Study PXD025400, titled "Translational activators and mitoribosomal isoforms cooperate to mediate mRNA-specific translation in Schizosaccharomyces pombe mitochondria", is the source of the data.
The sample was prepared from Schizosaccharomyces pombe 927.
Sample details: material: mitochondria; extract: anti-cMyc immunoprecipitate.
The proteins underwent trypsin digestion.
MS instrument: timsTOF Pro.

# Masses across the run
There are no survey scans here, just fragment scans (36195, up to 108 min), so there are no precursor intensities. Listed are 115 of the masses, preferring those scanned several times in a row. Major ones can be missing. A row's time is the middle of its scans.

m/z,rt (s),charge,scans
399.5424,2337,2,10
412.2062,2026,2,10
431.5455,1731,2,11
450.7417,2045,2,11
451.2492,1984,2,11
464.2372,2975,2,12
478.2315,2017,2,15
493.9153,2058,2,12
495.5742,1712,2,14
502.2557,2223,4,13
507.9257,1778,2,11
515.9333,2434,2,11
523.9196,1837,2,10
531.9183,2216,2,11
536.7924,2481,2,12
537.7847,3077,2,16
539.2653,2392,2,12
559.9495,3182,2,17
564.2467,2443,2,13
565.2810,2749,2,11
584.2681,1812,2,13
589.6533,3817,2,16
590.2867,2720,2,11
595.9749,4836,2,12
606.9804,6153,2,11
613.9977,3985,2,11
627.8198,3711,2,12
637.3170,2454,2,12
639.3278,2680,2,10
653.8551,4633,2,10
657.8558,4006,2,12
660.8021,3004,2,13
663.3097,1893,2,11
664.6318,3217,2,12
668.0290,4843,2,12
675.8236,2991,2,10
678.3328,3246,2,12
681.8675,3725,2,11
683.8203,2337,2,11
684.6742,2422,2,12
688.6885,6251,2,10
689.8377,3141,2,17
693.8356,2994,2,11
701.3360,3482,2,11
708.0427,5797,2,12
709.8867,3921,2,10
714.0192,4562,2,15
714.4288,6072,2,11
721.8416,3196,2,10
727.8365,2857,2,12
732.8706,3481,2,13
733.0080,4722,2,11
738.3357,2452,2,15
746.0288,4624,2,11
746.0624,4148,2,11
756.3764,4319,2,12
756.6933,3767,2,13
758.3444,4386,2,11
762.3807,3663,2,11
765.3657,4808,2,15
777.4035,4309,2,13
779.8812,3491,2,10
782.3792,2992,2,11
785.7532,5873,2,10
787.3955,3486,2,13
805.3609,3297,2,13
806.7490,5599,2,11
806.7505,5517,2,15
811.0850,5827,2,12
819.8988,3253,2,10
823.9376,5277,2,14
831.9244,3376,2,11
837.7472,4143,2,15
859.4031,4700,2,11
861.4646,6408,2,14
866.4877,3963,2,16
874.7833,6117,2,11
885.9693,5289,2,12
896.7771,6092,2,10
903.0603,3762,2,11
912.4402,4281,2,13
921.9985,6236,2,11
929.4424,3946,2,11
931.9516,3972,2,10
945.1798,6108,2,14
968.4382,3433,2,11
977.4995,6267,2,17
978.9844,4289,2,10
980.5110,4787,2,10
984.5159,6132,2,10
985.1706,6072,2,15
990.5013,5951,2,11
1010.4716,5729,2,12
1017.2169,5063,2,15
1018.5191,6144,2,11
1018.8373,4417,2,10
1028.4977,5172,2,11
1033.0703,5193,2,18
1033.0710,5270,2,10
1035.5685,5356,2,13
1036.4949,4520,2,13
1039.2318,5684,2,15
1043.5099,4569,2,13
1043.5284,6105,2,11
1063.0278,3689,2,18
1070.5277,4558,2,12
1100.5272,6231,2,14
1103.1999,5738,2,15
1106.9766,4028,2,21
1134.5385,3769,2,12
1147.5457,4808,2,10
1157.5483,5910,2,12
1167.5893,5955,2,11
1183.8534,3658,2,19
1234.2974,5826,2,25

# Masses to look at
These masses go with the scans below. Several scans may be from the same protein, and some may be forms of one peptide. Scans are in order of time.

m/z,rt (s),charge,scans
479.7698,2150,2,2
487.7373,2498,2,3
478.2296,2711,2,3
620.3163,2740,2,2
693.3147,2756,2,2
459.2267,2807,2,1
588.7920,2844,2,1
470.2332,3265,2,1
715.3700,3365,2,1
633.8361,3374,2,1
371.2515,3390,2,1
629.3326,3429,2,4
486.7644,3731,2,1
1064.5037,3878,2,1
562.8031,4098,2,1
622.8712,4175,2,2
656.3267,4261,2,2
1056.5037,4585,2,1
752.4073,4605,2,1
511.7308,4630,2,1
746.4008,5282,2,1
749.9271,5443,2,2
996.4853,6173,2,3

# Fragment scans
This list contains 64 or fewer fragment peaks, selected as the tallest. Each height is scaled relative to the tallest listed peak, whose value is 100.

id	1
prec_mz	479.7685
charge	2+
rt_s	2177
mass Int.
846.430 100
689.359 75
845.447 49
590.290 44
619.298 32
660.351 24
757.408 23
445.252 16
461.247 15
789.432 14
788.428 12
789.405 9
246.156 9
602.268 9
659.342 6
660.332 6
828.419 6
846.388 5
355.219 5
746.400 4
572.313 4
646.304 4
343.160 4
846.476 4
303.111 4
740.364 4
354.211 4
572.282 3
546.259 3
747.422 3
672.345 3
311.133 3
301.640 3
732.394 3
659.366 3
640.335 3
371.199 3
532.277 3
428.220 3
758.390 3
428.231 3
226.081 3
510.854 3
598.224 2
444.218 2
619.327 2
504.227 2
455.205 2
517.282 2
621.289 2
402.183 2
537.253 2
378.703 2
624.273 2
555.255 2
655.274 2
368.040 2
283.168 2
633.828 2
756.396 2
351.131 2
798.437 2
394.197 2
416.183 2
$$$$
Plausible peptides:
- IGVVENTAR - 99%
Source protein: Eukaryotic translation initiation factor 3 subunit C (nip1, O14164)
Peak annotations: 246.156 (y2) | 343.160 (internal VEN) | 444.218 (y4-NH3) | 461.247 (y4) | 572.282 (y5-H2O) | 590.290 (y5) | 689.359 (y6) | 788.428 (y7) | 828.419 (y8-NH3) | 845.447 (y8)

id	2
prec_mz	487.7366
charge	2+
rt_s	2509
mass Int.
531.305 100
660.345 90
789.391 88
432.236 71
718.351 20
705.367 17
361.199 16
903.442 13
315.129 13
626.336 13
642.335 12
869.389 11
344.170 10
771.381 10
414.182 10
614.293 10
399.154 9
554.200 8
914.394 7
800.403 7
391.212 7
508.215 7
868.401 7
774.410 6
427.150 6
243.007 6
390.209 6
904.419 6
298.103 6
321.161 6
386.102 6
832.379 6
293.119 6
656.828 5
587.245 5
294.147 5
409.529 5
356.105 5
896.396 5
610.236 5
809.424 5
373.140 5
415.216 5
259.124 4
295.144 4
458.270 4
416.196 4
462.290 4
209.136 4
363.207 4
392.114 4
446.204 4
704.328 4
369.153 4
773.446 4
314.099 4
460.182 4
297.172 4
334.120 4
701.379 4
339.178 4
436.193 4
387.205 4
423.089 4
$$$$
Plausible peptides:
- ANEEVAWR - 99%
Source protein: Eukaryotic translation initiation factor 3 subunit C (nip1, O14164)
Peak annotations: 298.103 (b3-NH3) | 315.129 (b3) | 344.170 (y2-NH3) | 361.199 (y2) | 427.150 (b4-NH3) | 432.236 (y3) | 531.305 (y4) | 642.335 (y5-H2O) | 660.345 (y5) | 771.381 (y6-H2O) | 789.391 (y6)

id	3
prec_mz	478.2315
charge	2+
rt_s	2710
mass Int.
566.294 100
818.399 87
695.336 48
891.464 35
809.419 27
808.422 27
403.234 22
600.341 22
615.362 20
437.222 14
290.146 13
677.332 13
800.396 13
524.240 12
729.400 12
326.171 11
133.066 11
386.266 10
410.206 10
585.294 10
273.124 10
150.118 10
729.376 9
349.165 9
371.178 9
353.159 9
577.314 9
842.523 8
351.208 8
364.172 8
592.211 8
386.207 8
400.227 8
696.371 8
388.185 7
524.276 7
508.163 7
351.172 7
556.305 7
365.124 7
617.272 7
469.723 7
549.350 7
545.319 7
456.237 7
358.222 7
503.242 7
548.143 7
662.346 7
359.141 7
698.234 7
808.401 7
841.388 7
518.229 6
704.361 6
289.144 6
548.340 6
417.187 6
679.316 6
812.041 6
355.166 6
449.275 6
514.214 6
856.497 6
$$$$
Plausible peptides:
- M(ox)LEYIDR - 99%
Source protein: Eukaryotic translation initiation factor 3 subunit C (nip1, O14164)
Peak annotations: 290.146 (y2) | 326.171 (b3-CH4SO) | 386.207 (y3-NH3) | 403.234 (y3) | 469.723 (precursor-NH3++) | 566.294 (y4) | 677.332 (y5-H2O) | 695.336 (y5) | 808.422 (y6) | 809.419 (y6 13C)

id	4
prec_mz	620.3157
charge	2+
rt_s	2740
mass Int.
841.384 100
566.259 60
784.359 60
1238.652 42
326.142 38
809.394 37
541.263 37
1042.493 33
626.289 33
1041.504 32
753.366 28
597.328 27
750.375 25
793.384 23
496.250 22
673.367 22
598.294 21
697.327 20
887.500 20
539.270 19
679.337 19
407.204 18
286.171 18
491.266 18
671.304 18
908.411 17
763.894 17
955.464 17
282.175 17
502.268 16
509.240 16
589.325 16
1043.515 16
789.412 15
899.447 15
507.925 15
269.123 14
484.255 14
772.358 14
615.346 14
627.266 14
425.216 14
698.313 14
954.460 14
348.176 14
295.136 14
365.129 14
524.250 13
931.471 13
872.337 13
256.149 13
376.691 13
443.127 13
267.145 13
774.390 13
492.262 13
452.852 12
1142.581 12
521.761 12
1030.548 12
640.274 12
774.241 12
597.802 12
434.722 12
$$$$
Plausible peptides:
- VVSLGSASSGGYR - 99%
Source protein: Cytosolic neutral trehalase (ntp1, O42893)
Peak annotations: 286.171 (b3) | 626.289 (y6) | 697.327 (y7) | 784.359 (y8) | 841.384 (y9) | 954.460 (y10) | 955.464 (y10 13C) | 1041.504 (y11)

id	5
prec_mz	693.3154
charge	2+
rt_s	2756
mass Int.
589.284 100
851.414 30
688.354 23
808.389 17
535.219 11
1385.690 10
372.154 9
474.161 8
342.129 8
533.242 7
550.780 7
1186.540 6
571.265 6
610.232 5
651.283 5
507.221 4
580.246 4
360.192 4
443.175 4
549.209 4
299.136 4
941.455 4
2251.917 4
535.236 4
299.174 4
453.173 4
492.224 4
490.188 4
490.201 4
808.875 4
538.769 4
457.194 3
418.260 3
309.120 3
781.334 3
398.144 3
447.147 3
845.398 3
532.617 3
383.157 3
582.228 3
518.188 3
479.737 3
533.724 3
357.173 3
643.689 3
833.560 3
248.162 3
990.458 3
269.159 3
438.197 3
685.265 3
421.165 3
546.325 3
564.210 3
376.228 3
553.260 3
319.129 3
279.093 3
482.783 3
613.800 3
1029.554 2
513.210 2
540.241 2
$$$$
Plausible peptides:
- AEGNYYVPDETK - 99%
Source protein: Large ribosomal subunit protein uL30C (rpl701, O60143)
Peak annotations: 248.162 (y2) | 342.129 (internal PDE) | 360.192 (internal YVP) | 372.154 (b4) | 443.175 (internal PDET) | 492.224 (y4) | 507.221 (a5) | 518.188 (b5-NH3) | 535.219 (b5) | 571.265 (y5-H2O) | 589.284 (y5) | 688.354 (y6) | 851.414 (y7)

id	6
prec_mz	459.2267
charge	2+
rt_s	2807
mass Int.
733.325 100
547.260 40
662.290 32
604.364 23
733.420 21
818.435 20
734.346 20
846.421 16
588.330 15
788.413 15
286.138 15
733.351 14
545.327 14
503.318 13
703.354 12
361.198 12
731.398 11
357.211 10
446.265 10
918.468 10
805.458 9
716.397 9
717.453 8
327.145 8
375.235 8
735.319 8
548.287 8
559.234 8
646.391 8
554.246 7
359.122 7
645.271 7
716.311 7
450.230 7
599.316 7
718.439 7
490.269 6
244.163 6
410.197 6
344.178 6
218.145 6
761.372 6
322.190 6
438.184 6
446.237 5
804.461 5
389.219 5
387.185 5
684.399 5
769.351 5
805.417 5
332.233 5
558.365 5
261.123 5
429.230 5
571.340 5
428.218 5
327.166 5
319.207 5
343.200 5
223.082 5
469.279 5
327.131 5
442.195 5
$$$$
Plausible peptides:
- ALADGEWR - 99%
Source protein: Eukaryotic translation initiation factor 3 subunit C (nip1, O14164)
Peak annotations: 344.178 (y2-NH3) | 361.198 (y2) | 410.197 (b5-H2O) | 428.218 (b5) | 450.230 (precursor-H2O++) | 547.260 (y4) | 645.271 (y5-NH3) | 662.290 (y5) | 716.311 (y6-NH3) | 733.325 (y6) | 846.421 (y7)

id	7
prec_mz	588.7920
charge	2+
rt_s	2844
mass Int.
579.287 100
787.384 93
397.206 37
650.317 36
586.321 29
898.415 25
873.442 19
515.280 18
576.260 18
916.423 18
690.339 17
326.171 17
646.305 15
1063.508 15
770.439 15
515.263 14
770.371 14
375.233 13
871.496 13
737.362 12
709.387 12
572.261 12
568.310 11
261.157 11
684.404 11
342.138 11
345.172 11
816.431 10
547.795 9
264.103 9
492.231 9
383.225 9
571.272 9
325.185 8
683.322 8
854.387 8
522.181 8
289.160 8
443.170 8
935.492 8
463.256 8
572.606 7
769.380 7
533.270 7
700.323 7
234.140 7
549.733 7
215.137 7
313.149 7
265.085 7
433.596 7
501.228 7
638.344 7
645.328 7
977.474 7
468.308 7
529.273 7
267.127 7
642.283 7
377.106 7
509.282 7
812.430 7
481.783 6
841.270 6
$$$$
Plausible peptides:
- IFEPTPEDTK - 99%
Source protein: Probable pre-mRNA-splicing factor ATP-dependent RNA helicase prp43 (prp43, O42945)
Peak annotations: 261.157 (b2) | 345.172 (y3-H2O) | 492.231 (y4) | 571.272 (y5-H2O) | 572.261 (y5-NH3) | 690.339 (y6) | 769.380 (y7-H2O) | 770.371 (y7-NH3) | 787.384 (y7) | 898.415 (y8-H2O) | 916.423 (y8) | 1063.508 (y9)

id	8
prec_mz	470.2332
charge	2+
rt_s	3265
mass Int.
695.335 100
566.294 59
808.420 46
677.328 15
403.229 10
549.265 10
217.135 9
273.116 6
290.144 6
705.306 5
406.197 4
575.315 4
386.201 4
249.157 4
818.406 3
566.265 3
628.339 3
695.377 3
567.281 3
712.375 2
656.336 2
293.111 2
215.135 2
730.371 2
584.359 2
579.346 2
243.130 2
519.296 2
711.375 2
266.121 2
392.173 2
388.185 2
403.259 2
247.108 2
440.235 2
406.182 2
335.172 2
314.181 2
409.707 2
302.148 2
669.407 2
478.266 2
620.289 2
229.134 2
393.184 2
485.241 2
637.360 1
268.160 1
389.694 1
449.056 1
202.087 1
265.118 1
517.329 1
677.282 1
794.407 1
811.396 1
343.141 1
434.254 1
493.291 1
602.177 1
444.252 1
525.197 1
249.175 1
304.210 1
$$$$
Against scan 3, the neutral mass is about 16.00 Da lighter. Shared peaks include that scan's y2, y3, y4, y5 and y6.
Plausible peptides:
- MLEYIDR - 99%
Source protein: Eukaryotic translation initiation factor 3 subunit C (nip1, O14164)
Peak annotations: 217.135 (a2) | 265.118 (internal EY-CO) | 273.116 (y2-NH3) | 290.144 (y2) | 293.111 (internal EY) | 386.201 (y3-NH3) | 388.185 (internal LEY-H2O) | 403.229 (y3) | 406.197 (internal LEY) | 549.265 (y4-NH3) | 566.294 (y4) | 677.328 (y5-H2O) | 695.335 (y5) | 808.420 (y6)

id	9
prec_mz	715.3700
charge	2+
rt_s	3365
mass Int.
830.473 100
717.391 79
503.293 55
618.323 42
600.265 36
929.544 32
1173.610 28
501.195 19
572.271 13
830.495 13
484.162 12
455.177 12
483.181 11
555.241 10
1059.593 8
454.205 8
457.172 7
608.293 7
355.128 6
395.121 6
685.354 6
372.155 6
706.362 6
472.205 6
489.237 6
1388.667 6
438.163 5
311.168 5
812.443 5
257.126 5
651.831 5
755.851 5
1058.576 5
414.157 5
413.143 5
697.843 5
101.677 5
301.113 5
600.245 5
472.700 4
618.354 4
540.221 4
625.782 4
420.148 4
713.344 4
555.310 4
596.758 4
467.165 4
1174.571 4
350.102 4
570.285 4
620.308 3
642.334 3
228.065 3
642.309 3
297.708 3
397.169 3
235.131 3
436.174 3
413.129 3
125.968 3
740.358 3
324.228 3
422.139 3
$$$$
Plausible peptides:
- AGQDEVIVDGVATR - 99%
Source protein: Eukaryotic translation initiation factor 3 subunit C (nip1, O14164)
Peak annotations: 257.126 (b3) | 301.113 (internal GQD) | 355.128 (b4-NH3) | 372.155 (b4) | 472.205 (internal QDEV) | 483.181 (b5-H2O) | 484.162 (b5-NH3) | 501.195 (b5) | 503.293 (y5) | 572.271 (a6) | 600.265 (b6) | 618.323 (y6) | 642.334 (y12-H2O++) | 685.354 (a7) | 706.362 (precursor-H2O++) | 713.344 (b7) | 717.391 (y7) | 830.473 (y8) | 929.544 (y9) | 1058.576 (y10) | 1173.610 (y11)

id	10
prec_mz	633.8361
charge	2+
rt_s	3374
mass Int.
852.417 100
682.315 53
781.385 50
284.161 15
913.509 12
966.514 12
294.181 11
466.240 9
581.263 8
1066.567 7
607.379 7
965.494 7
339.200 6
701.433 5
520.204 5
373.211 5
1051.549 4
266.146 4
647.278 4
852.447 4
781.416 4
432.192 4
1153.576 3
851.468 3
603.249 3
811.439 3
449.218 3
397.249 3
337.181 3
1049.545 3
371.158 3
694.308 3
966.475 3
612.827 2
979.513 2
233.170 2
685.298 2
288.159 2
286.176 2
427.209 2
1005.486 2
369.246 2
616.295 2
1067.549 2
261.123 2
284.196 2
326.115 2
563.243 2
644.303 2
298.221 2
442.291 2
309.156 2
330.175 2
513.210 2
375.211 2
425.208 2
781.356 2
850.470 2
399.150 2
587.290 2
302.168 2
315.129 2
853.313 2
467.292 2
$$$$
Plausible peptides:
- LSTIAVTDYQR - 99%
Source protein: Eukaryotic translation initiation factor 3 subunit C (nip1, O14164)
Peak annotations: 284.161 (b3-H2O) | 284.196 (internal IAV) | 286.176 (internal TIA) | 302.168 (b3) | 397.249 (b4-H2O) | 449.218 (y3-NH3) | 466.240 (y3) | 581.263 (y4) | 682.315 (y5) | 781.385 (y6) | 852.417 (y7) | 965.494 (y8) | 1066.567 (y9) | 1153.576 (y10)

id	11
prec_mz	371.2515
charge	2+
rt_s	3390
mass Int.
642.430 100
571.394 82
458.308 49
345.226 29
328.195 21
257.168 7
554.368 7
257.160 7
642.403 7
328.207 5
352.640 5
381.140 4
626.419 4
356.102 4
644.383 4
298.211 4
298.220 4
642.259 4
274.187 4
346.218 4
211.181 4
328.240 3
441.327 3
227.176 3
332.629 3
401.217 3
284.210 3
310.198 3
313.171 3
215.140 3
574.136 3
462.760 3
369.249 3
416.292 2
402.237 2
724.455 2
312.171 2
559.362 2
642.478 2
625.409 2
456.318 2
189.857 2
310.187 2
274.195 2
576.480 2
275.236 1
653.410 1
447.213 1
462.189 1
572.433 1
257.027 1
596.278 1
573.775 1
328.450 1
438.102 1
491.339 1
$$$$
Plausible peptides:
- VALLAVR - 99%
Source protein: Eukaryotic translation initiation factor 3 subunit C (nip1, O14164)
Peak annotations: 227.176 (internal LL) | 257.160 (y2-NH3) | 274.187 (y2) | 298.211 (internal ALL) | 328.195 (y3-NH3) | 345.226 (y3) | 369.249 (internal ALLA) | 458.308 (y4) | 554.368 (y5-NH3) | 571.394 (y5) | 625.409 (y6-NH3) | 642.430 (y6)

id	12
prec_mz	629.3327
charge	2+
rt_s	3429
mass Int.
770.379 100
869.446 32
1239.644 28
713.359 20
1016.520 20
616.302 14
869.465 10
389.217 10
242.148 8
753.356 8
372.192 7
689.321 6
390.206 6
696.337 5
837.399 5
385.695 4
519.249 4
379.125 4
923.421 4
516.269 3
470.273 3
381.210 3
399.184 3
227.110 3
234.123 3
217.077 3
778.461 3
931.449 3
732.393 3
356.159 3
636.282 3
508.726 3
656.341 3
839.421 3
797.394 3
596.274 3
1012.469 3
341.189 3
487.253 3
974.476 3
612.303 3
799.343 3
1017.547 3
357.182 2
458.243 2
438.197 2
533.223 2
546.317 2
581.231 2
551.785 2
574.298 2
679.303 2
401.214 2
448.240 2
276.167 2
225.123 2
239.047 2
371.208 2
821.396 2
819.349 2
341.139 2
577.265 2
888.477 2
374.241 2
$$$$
Plausible peptides:
- QLFVGPPENTR - 99%
Source protein: Eukaryotic translation initiation factor 3 subunit C (nip1, O14164)
Peak annotations: 225.123 (b2-NH3) | 242.148 (b2) | 276.167 (y2) | 357.182 (y6++) | 371.208 (b3-H2O) | 372.192 (b3-NH3) | 385.695 (y7++) | 389.217 (b3) | 390.206 (y3) | 438.197 (internal PPEN) | 470.273 (b4-H2O) | 519.249 (y4) | 616.302 (y5) | 696.337 (y6-NH3) | 713.359 (y6) | 753.356 (y7-NH3) | 770.379 (y7) | 869.446 (y8) | 1016.520 (y9)

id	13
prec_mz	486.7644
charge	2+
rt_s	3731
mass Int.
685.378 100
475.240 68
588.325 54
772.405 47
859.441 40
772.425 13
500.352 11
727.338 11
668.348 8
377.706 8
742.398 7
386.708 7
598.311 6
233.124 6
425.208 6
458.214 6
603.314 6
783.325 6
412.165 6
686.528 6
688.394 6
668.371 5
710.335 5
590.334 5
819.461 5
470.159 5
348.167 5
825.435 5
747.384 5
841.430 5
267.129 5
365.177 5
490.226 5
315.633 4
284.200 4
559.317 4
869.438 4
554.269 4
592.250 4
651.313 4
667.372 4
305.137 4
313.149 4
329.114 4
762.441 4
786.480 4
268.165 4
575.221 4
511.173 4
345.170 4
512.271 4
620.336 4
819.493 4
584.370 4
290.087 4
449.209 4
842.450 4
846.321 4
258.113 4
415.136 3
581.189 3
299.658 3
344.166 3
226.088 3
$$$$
Plausible peptides:
- LSSPLGGWR - 99%
Source protein: Large ribosomal subunit protein uL30C (rpl701, O60143) (or a close relative)
Peak annotations: 268.165 (internal PLG) | 377.706 (y7-H2O++) | 386.708 (y7++) | 458.214 (y4-NH3) | 475.240 (y4) | 588.325 (y5) | 668.348 (y6-NH3) | 685.378 (y6) | 772.405 (y7) | 841.430 (y8-H2O) | 859.441 (y8)

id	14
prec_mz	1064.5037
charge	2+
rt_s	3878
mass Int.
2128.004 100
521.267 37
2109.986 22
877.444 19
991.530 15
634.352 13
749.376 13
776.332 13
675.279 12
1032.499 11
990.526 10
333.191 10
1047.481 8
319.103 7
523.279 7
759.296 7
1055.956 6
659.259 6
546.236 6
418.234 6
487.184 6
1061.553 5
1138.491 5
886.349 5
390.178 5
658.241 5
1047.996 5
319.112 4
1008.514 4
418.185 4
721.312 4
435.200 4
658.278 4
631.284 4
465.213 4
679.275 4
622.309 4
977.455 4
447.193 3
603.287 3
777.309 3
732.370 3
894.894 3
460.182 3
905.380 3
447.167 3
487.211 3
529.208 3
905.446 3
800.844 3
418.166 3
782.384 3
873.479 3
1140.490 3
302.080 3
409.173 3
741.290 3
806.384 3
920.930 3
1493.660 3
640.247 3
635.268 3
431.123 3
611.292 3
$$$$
Plausible peptides:
- NGM(ox)VQETQYALQDISTTGR - 99%
Source protein: Eukaryotic translation initiation factor 3 subunit C (nip1, O14164)
Peak annotations: 302.080 (b3-NH3) | 319.103 (b3) | 333.191 (y3) | 521.267 (y5) | 529.208 (b5-NH3) | 546.236 (b5) | 634.352 (y6) | 658.241 (b6-NH3) | 675.279 (b6) | 749.376 (y7) | 759.296 (b7-NH3) | 776.332 (b7) | 877.444 (y8) | 905.446 (y16++) | 990.526 (y9) | 1061.553 (y10) | 1138.491 (b10) | 2128.004 (precursor)

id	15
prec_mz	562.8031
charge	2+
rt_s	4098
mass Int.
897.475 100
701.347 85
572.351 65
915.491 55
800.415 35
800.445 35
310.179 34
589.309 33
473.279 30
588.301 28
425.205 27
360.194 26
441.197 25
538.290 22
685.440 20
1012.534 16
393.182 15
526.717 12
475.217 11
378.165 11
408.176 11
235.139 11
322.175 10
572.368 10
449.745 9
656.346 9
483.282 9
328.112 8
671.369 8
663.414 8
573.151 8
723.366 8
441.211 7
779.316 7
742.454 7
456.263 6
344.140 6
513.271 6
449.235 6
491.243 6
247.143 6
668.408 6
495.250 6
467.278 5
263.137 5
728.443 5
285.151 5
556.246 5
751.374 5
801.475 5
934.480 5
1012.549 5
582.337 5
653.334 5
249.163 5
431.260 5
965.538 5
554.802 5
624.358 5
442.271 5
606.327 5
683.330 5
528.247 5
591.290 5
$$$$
Plausible peptides:
- NLPVYLDYK - 99%
Source protein: Large ribosomal subunit protein mL49 (img2, Q10139)
Peak annotations: 310.179 (y2) | 360.194 (internal PVY) | 408.176 (y3-NH3) | 425.205 (y3) | 449.235 (y7++) | 473.279 (internal LPVY) | 538.290 (y4) | 588.301 (internal PVYLD) | 683.330 (y5-H2O) | 701.347 (y5) | 751.374 (internal PVYLDY) | 800.415 (y6) | 897.475 (y7)

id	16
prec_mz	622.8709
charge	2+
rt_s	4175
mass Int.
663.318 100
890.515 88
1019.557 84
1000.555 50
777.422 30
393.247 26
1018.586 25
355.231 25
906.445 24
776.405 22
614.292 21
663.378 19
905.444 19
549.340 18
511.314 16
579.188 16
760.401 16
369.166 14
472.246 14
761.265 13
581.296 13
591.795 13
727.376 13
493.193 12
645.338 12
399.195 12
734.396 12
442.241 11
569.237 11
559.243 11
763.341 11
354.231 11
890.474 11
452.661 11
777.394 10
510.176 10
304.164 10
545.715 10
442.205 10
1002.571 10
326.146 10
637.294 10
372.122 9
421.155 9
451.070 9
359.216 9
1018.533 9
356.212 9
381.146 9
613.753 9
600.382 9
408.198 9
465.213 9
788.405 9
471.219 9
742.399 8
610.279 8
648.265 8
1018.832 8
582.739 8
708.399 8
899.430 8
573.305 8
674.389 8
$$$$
Plausible peptides:
- LIQINNGVFVK - 99%
Source protein: Large ribosomal subunit protein uL30C (rpl701, O60143)
Peak annotations: 304.164 (internal GVF) | 355.231 (b3) | 393.247 (y3) | 399.195 (internal INNG) | 549.340 (y5) | 663.378 (y6) | 760.401 (y7-NH3) | 777.422 (y7) | 890.515 (y8)
Likely interfering peptide: LDIELPNNYR/2 at m/z 623.82, with 663.318 (y5) | 776.405 (y6) | 905.444 (y7) | 1018.533 (y8)

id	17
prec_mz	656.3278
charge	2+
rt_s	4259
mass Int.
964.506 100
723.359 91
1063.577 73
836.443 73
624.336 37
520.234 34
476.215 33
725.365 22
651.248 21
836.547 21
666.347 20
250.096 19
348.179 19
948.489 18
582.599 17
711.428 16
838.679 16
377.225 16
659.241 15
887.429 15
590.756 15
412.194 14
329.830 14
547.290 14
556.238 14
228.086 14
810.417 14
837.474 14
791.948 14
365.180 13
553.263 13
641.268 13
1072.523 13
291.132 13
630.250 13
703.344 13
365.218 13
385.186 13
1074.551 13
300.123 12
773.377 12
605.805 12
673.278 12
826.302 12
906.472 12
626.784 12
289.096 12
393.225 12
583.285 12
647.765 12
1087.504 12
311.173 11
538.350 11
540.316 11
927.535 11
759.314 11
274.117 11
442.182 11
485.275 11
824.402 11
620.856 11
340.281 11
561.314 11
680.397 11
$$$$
Plausible peptides:
- TM(ox)VQIGLC(cam)AFR - 99%
Source protein: Eukaryotic translation initiation factor 3 subunit C (nip1, O14164)
Peak annotations: 393.225 (y3) | 476.215 (b4) | 553.263 (y4) | 605.805 (y10++) | 624.336 (precursor-CH4SO++) | 666.347 (y5) | 723.359 (y6) | 836.443 (y7) | 964.506 (y8) | 1063.577 (y9)

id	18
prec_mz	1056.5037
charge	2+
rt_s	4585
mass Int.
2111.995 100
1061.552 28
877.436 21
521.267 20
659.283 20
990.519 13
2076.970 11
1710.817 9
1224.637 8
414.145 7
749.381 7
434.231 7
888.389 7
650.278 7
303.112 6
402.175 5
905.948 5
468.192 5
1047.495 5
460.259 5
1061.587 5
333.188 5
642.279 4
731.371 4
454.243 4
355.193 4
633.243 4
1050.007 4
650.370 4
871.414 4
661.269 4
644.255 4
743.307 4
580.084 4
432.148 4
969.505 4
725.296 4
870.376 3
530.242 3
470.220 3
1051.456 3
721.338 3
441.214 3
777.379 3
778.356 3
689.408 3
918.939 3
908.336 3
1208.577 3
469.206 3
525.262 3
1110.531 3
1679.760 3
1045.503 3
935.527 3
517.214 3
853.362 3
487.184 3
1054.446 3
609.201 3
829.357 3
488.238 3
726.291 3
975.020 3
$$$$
Against scan 14, this peptide measures about 16.00 Da lighter. The peaks in common include scan 14's y3, y5, y7, y8, y9 and y10. Moved by the same mass: scan 14's b3 to 303.112, b5 to 530.242, b6 to 659.283.
Plausible peptides:
- NGMVQETQYALQDISTTGR - 99%
Source protein: Eukaryotic translation initiation factor 3 subunit C (nip1, O14164)
Peak annotations: 303.112 (b3) | 333.188 (y3) | 402.175 (b4) | 434.231 (y4) | 521.267 (y5) | 530.242 (b5) | 659.283 (b6) | 731.371 (y7-H2O) | 743.307 (b7-NH3) | 749.381 (y7) | 870.376 (b8-H2O) | 877.436 (y8) | 888.389 (b8) | 990.519 (y9) | 1047.495 (precursor-H2O++) | 1051.456 (b9) | 1061.552 (y10) | 1224.637 (y11) | 1710.817 (y15) | 2111.995 (precursor)

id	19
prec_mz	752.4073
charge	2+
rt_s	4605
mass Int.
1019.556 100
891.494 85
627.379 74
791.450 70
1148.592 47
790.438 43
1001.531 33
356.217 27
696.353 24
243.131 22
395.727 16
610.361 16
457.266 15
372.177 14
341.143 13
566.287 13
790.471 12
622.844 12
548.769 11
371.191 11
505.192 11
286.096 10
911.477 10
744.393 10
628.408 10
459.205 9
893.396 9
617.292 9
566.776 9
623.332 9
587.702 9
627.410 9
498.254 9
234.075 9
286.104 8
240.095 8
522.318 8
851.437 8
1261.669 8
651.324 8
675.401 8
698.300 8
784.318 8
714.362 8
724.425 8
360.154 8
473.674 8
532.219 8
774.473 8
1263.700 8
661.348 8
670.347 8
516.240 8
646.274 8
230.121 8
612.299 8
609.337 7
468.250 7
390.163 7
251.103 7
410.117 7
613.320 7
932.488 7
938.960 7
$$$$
Plausible peptides:
- ELIEQTYPEILR - 99%
Source protein: Probable pre-mRNA-splicing factor ATP-dependent RNA helicase prp43 (prp43, O42945)
Peak annotations: 243.131 (b2) | 356.217 (b3) | 371.191 (internal IEQ) | 390.163 (internal YPE) | 395.727 (y6++) | 566.287 (y9-NH3++) | 610.361 (y5-NH3) | 613.320 (b5) | 627.379 (y5) | 696.353 (b6-H2O) | 714.362 (b6) | 790.438 (y6) | 891.494 (y7) | 1001.531 (y8-H2O) | 1019.556 (y8) | 1148.592 (y9) | 1261.669 (y10)

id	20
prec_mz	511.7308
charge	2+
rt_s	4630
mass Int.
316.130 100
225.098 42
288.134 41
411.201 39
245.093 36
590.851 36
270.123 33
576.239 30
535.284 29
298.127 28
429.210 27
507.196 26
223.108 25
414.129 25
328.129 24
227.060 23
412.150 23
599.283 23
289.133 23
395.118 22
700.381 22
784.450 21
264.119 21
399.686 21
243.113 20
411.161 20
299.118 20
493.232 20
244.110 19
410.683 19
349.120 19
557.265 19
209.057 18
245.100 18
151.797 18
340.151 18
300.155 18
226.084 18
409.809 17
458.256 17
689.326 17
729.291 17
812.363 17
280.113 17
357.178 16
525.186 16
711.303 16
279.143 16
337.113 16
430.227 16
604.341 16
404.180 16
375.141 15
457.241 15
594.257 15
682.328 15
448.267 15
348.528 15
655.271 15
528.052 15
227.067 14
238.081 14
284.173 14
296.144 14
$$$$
Plausible peptides:
- EWLQDQGF - 98%
Source protein: Large ribosomal subunit protein mL49 (img2, Q10139)
Peak annotations: 223.108 (y2) | 288.134 (a2) | 316.130 (b2) | 357.178 (internal LQD) | 411.201 (b3-H2O) | 429.210 (b3) | 557.265 (b4) | 576.239 (y5-H2O) | 594.257 (y5) | 655.271 (b5-NH3) | 689.326 (y6-H2O)

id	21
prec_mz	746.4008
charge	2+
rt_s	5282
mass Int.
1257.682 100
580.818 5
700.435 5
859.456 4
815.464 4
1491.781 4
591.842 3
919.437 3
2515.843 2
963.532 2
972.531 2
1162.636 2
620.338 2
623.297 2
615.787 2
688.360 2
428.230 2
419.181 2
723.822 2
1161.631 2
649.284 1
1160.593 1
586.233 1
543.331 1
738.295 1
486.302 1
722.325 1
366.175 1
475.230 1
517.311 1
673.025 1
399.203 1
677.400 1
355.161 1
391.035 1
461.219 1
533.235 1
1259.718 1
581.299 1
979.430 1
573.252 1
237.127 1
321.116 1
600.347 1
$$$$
Plausible peptides:
- SFPPTFDLTITPR - 90%
Source protein: Eukaryotic translation initiation factor 3 subunit C (nip1, O14164)
Peak annotations: 486.302 (y4) | 580.818 (y10++) | 620.338 (y11-H2O++) | 700.435 (y6) | 815.464 (y7) | 1257.682 (y11) | 1491.781 (precursor)

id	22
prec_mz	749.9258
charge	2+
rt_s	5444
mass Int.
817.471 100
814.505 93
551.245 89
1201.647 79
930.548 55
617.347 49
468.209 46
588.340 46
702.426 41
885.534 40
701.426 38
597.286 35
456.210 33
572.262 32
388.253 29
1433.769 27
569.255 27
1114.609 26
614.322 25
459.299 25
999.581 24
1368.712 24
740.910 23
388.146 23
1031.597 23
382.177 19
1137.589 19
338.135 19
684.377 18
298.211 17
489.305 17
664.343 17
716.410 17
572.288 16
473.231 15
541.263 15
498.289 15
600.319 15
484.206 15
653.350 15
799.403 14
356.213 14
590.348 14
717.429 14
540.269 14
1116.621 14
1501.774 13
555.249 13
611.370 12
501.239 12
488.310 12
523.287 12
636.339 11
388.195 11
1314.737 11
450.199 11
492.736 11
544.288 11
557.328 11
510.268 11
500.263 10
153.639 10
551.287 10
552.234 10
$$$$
Plausible peptides:
- IALSDNAIIEAALGK - 99%
Source protein: Large ribosomal subunit protein uL30C (rpl701, O60143)
Peak annotations: 298.211 (b3) | 388.146 (internal SDNA) | 388.253 (y4) | 459.299 (y5) | 500.263 (b5) | 588.340 (y6) | 597.286 (b6-NH3) | 614.322 (b6) | 684.377 (y14-H2O++) | 701.426 (y7) | 740.910 (precursor-H2O++) | 814.505 (y8) | 885.534 (y9) | 999.581 (y10) | 1114.609 (y11) | 1201.647 (y12) | 1314.737 (y13) | 1368.712 (y14-NH3)

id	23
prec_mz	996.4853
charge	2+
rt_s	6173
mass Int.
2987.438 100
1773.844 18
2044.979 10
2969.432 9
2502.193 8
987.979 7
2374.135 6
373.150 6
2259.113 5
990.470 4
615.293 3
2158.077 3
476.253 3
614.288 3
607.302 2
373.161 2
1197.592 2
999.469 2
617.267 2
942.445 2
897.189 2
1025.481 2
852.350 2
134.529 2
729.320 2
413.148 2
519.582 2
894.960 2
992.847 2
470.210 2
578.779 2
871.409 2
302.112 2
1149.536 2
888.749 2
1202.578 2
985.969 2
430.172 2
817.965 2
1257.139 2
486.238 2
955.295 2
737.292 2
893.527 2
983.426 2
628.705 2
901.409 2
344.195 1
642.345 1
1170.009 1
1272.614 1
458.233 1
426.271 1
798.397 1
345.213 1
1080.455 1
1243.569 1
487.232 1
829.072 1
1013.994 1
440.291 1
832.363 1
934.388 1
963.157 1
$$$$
Plausible peptides: unassigned

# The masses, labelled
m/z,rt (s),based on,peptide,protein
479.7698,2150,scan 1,IGVVENTAR,nip1
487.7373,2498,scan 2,ANEEVAWR,nip1
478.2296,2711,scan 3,M(ox)LEYIDR,nip1
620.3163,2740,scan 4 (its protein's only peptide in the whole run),VVSLGSASSGGYR,ntp1 (rests on one peptide)
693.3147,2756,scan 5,AEGNYYVPDETK,rpl701
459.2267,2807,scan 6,ALADGEWR,nip1
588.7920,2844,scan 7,IFEPTPEDTK,prp43
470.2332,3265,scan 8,MLEYIDR,nip1
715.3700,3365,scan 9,AGQDEVIVDGVATR,nip1
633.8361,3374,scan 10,LSTIAVTDYQR,nip1
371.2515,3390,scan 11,VALLAVR,nip1
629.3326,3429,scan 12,QLFVGPPENTR,nip1
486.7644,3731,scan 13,LSSPLGGWR,rpl701 (or a close relative)
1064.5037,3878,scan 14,NGM(ox)VQETQYALQDISTTGR,nip1
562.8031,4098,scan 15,NLPVYLDYK,img2
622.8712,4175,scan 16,LIQINNGVFVK,rpl701
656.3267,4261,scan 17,TM(ox)VQIGLC(cam)AFR,nip1
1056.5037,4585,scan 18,NGMVQETQYALQDISTTGR,nip1
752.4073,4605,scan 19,ELIEQTYPEILR,prp43
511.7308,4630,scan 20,EWLQDQGF,img2
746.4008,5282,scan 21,SFPPTFDLTITPR,nip1
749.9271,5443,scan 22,IALSDNAIIEAALGK,rpl701
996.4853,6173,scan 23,unassigned,-

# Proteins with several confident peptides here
- Scans 1, 2, 3, 6, 8, 9, 10, 11, 12, 14, 17, 18 and 21: 11 peptides of Eukaryotic translation initiation factor 3 subunit C (nip1, O14164). These scans cover residues 300-313, 361-371, 376-382, 500-508, 527-547, 620-649, 728-745 and 754-761 of its 918 residues.
- Scans 5, 13, 16 and 22: 4 peptides of Large ribosomal subunit protein uL30C (rpl701, O60143). These scans cover residues 79-90, 116-126, 169-183 and 215-223 of its 251 residues. 1 of the peptides could also come from a close relative.
- Scans 7 and 19: 2 peptides of Probable pre-mRNA-splicing factor ATP-dependent RNA helicase prp43 (prp43, O42945). These scans cover residues 338-347 and 430-441 of its 735 residues.
- Scans 15 and 20: 2 peptides of Large ribosomal subunit protein mL49 (img2, Q10139). These scans cover residues 34-42 and 98-105 of its 105 residues.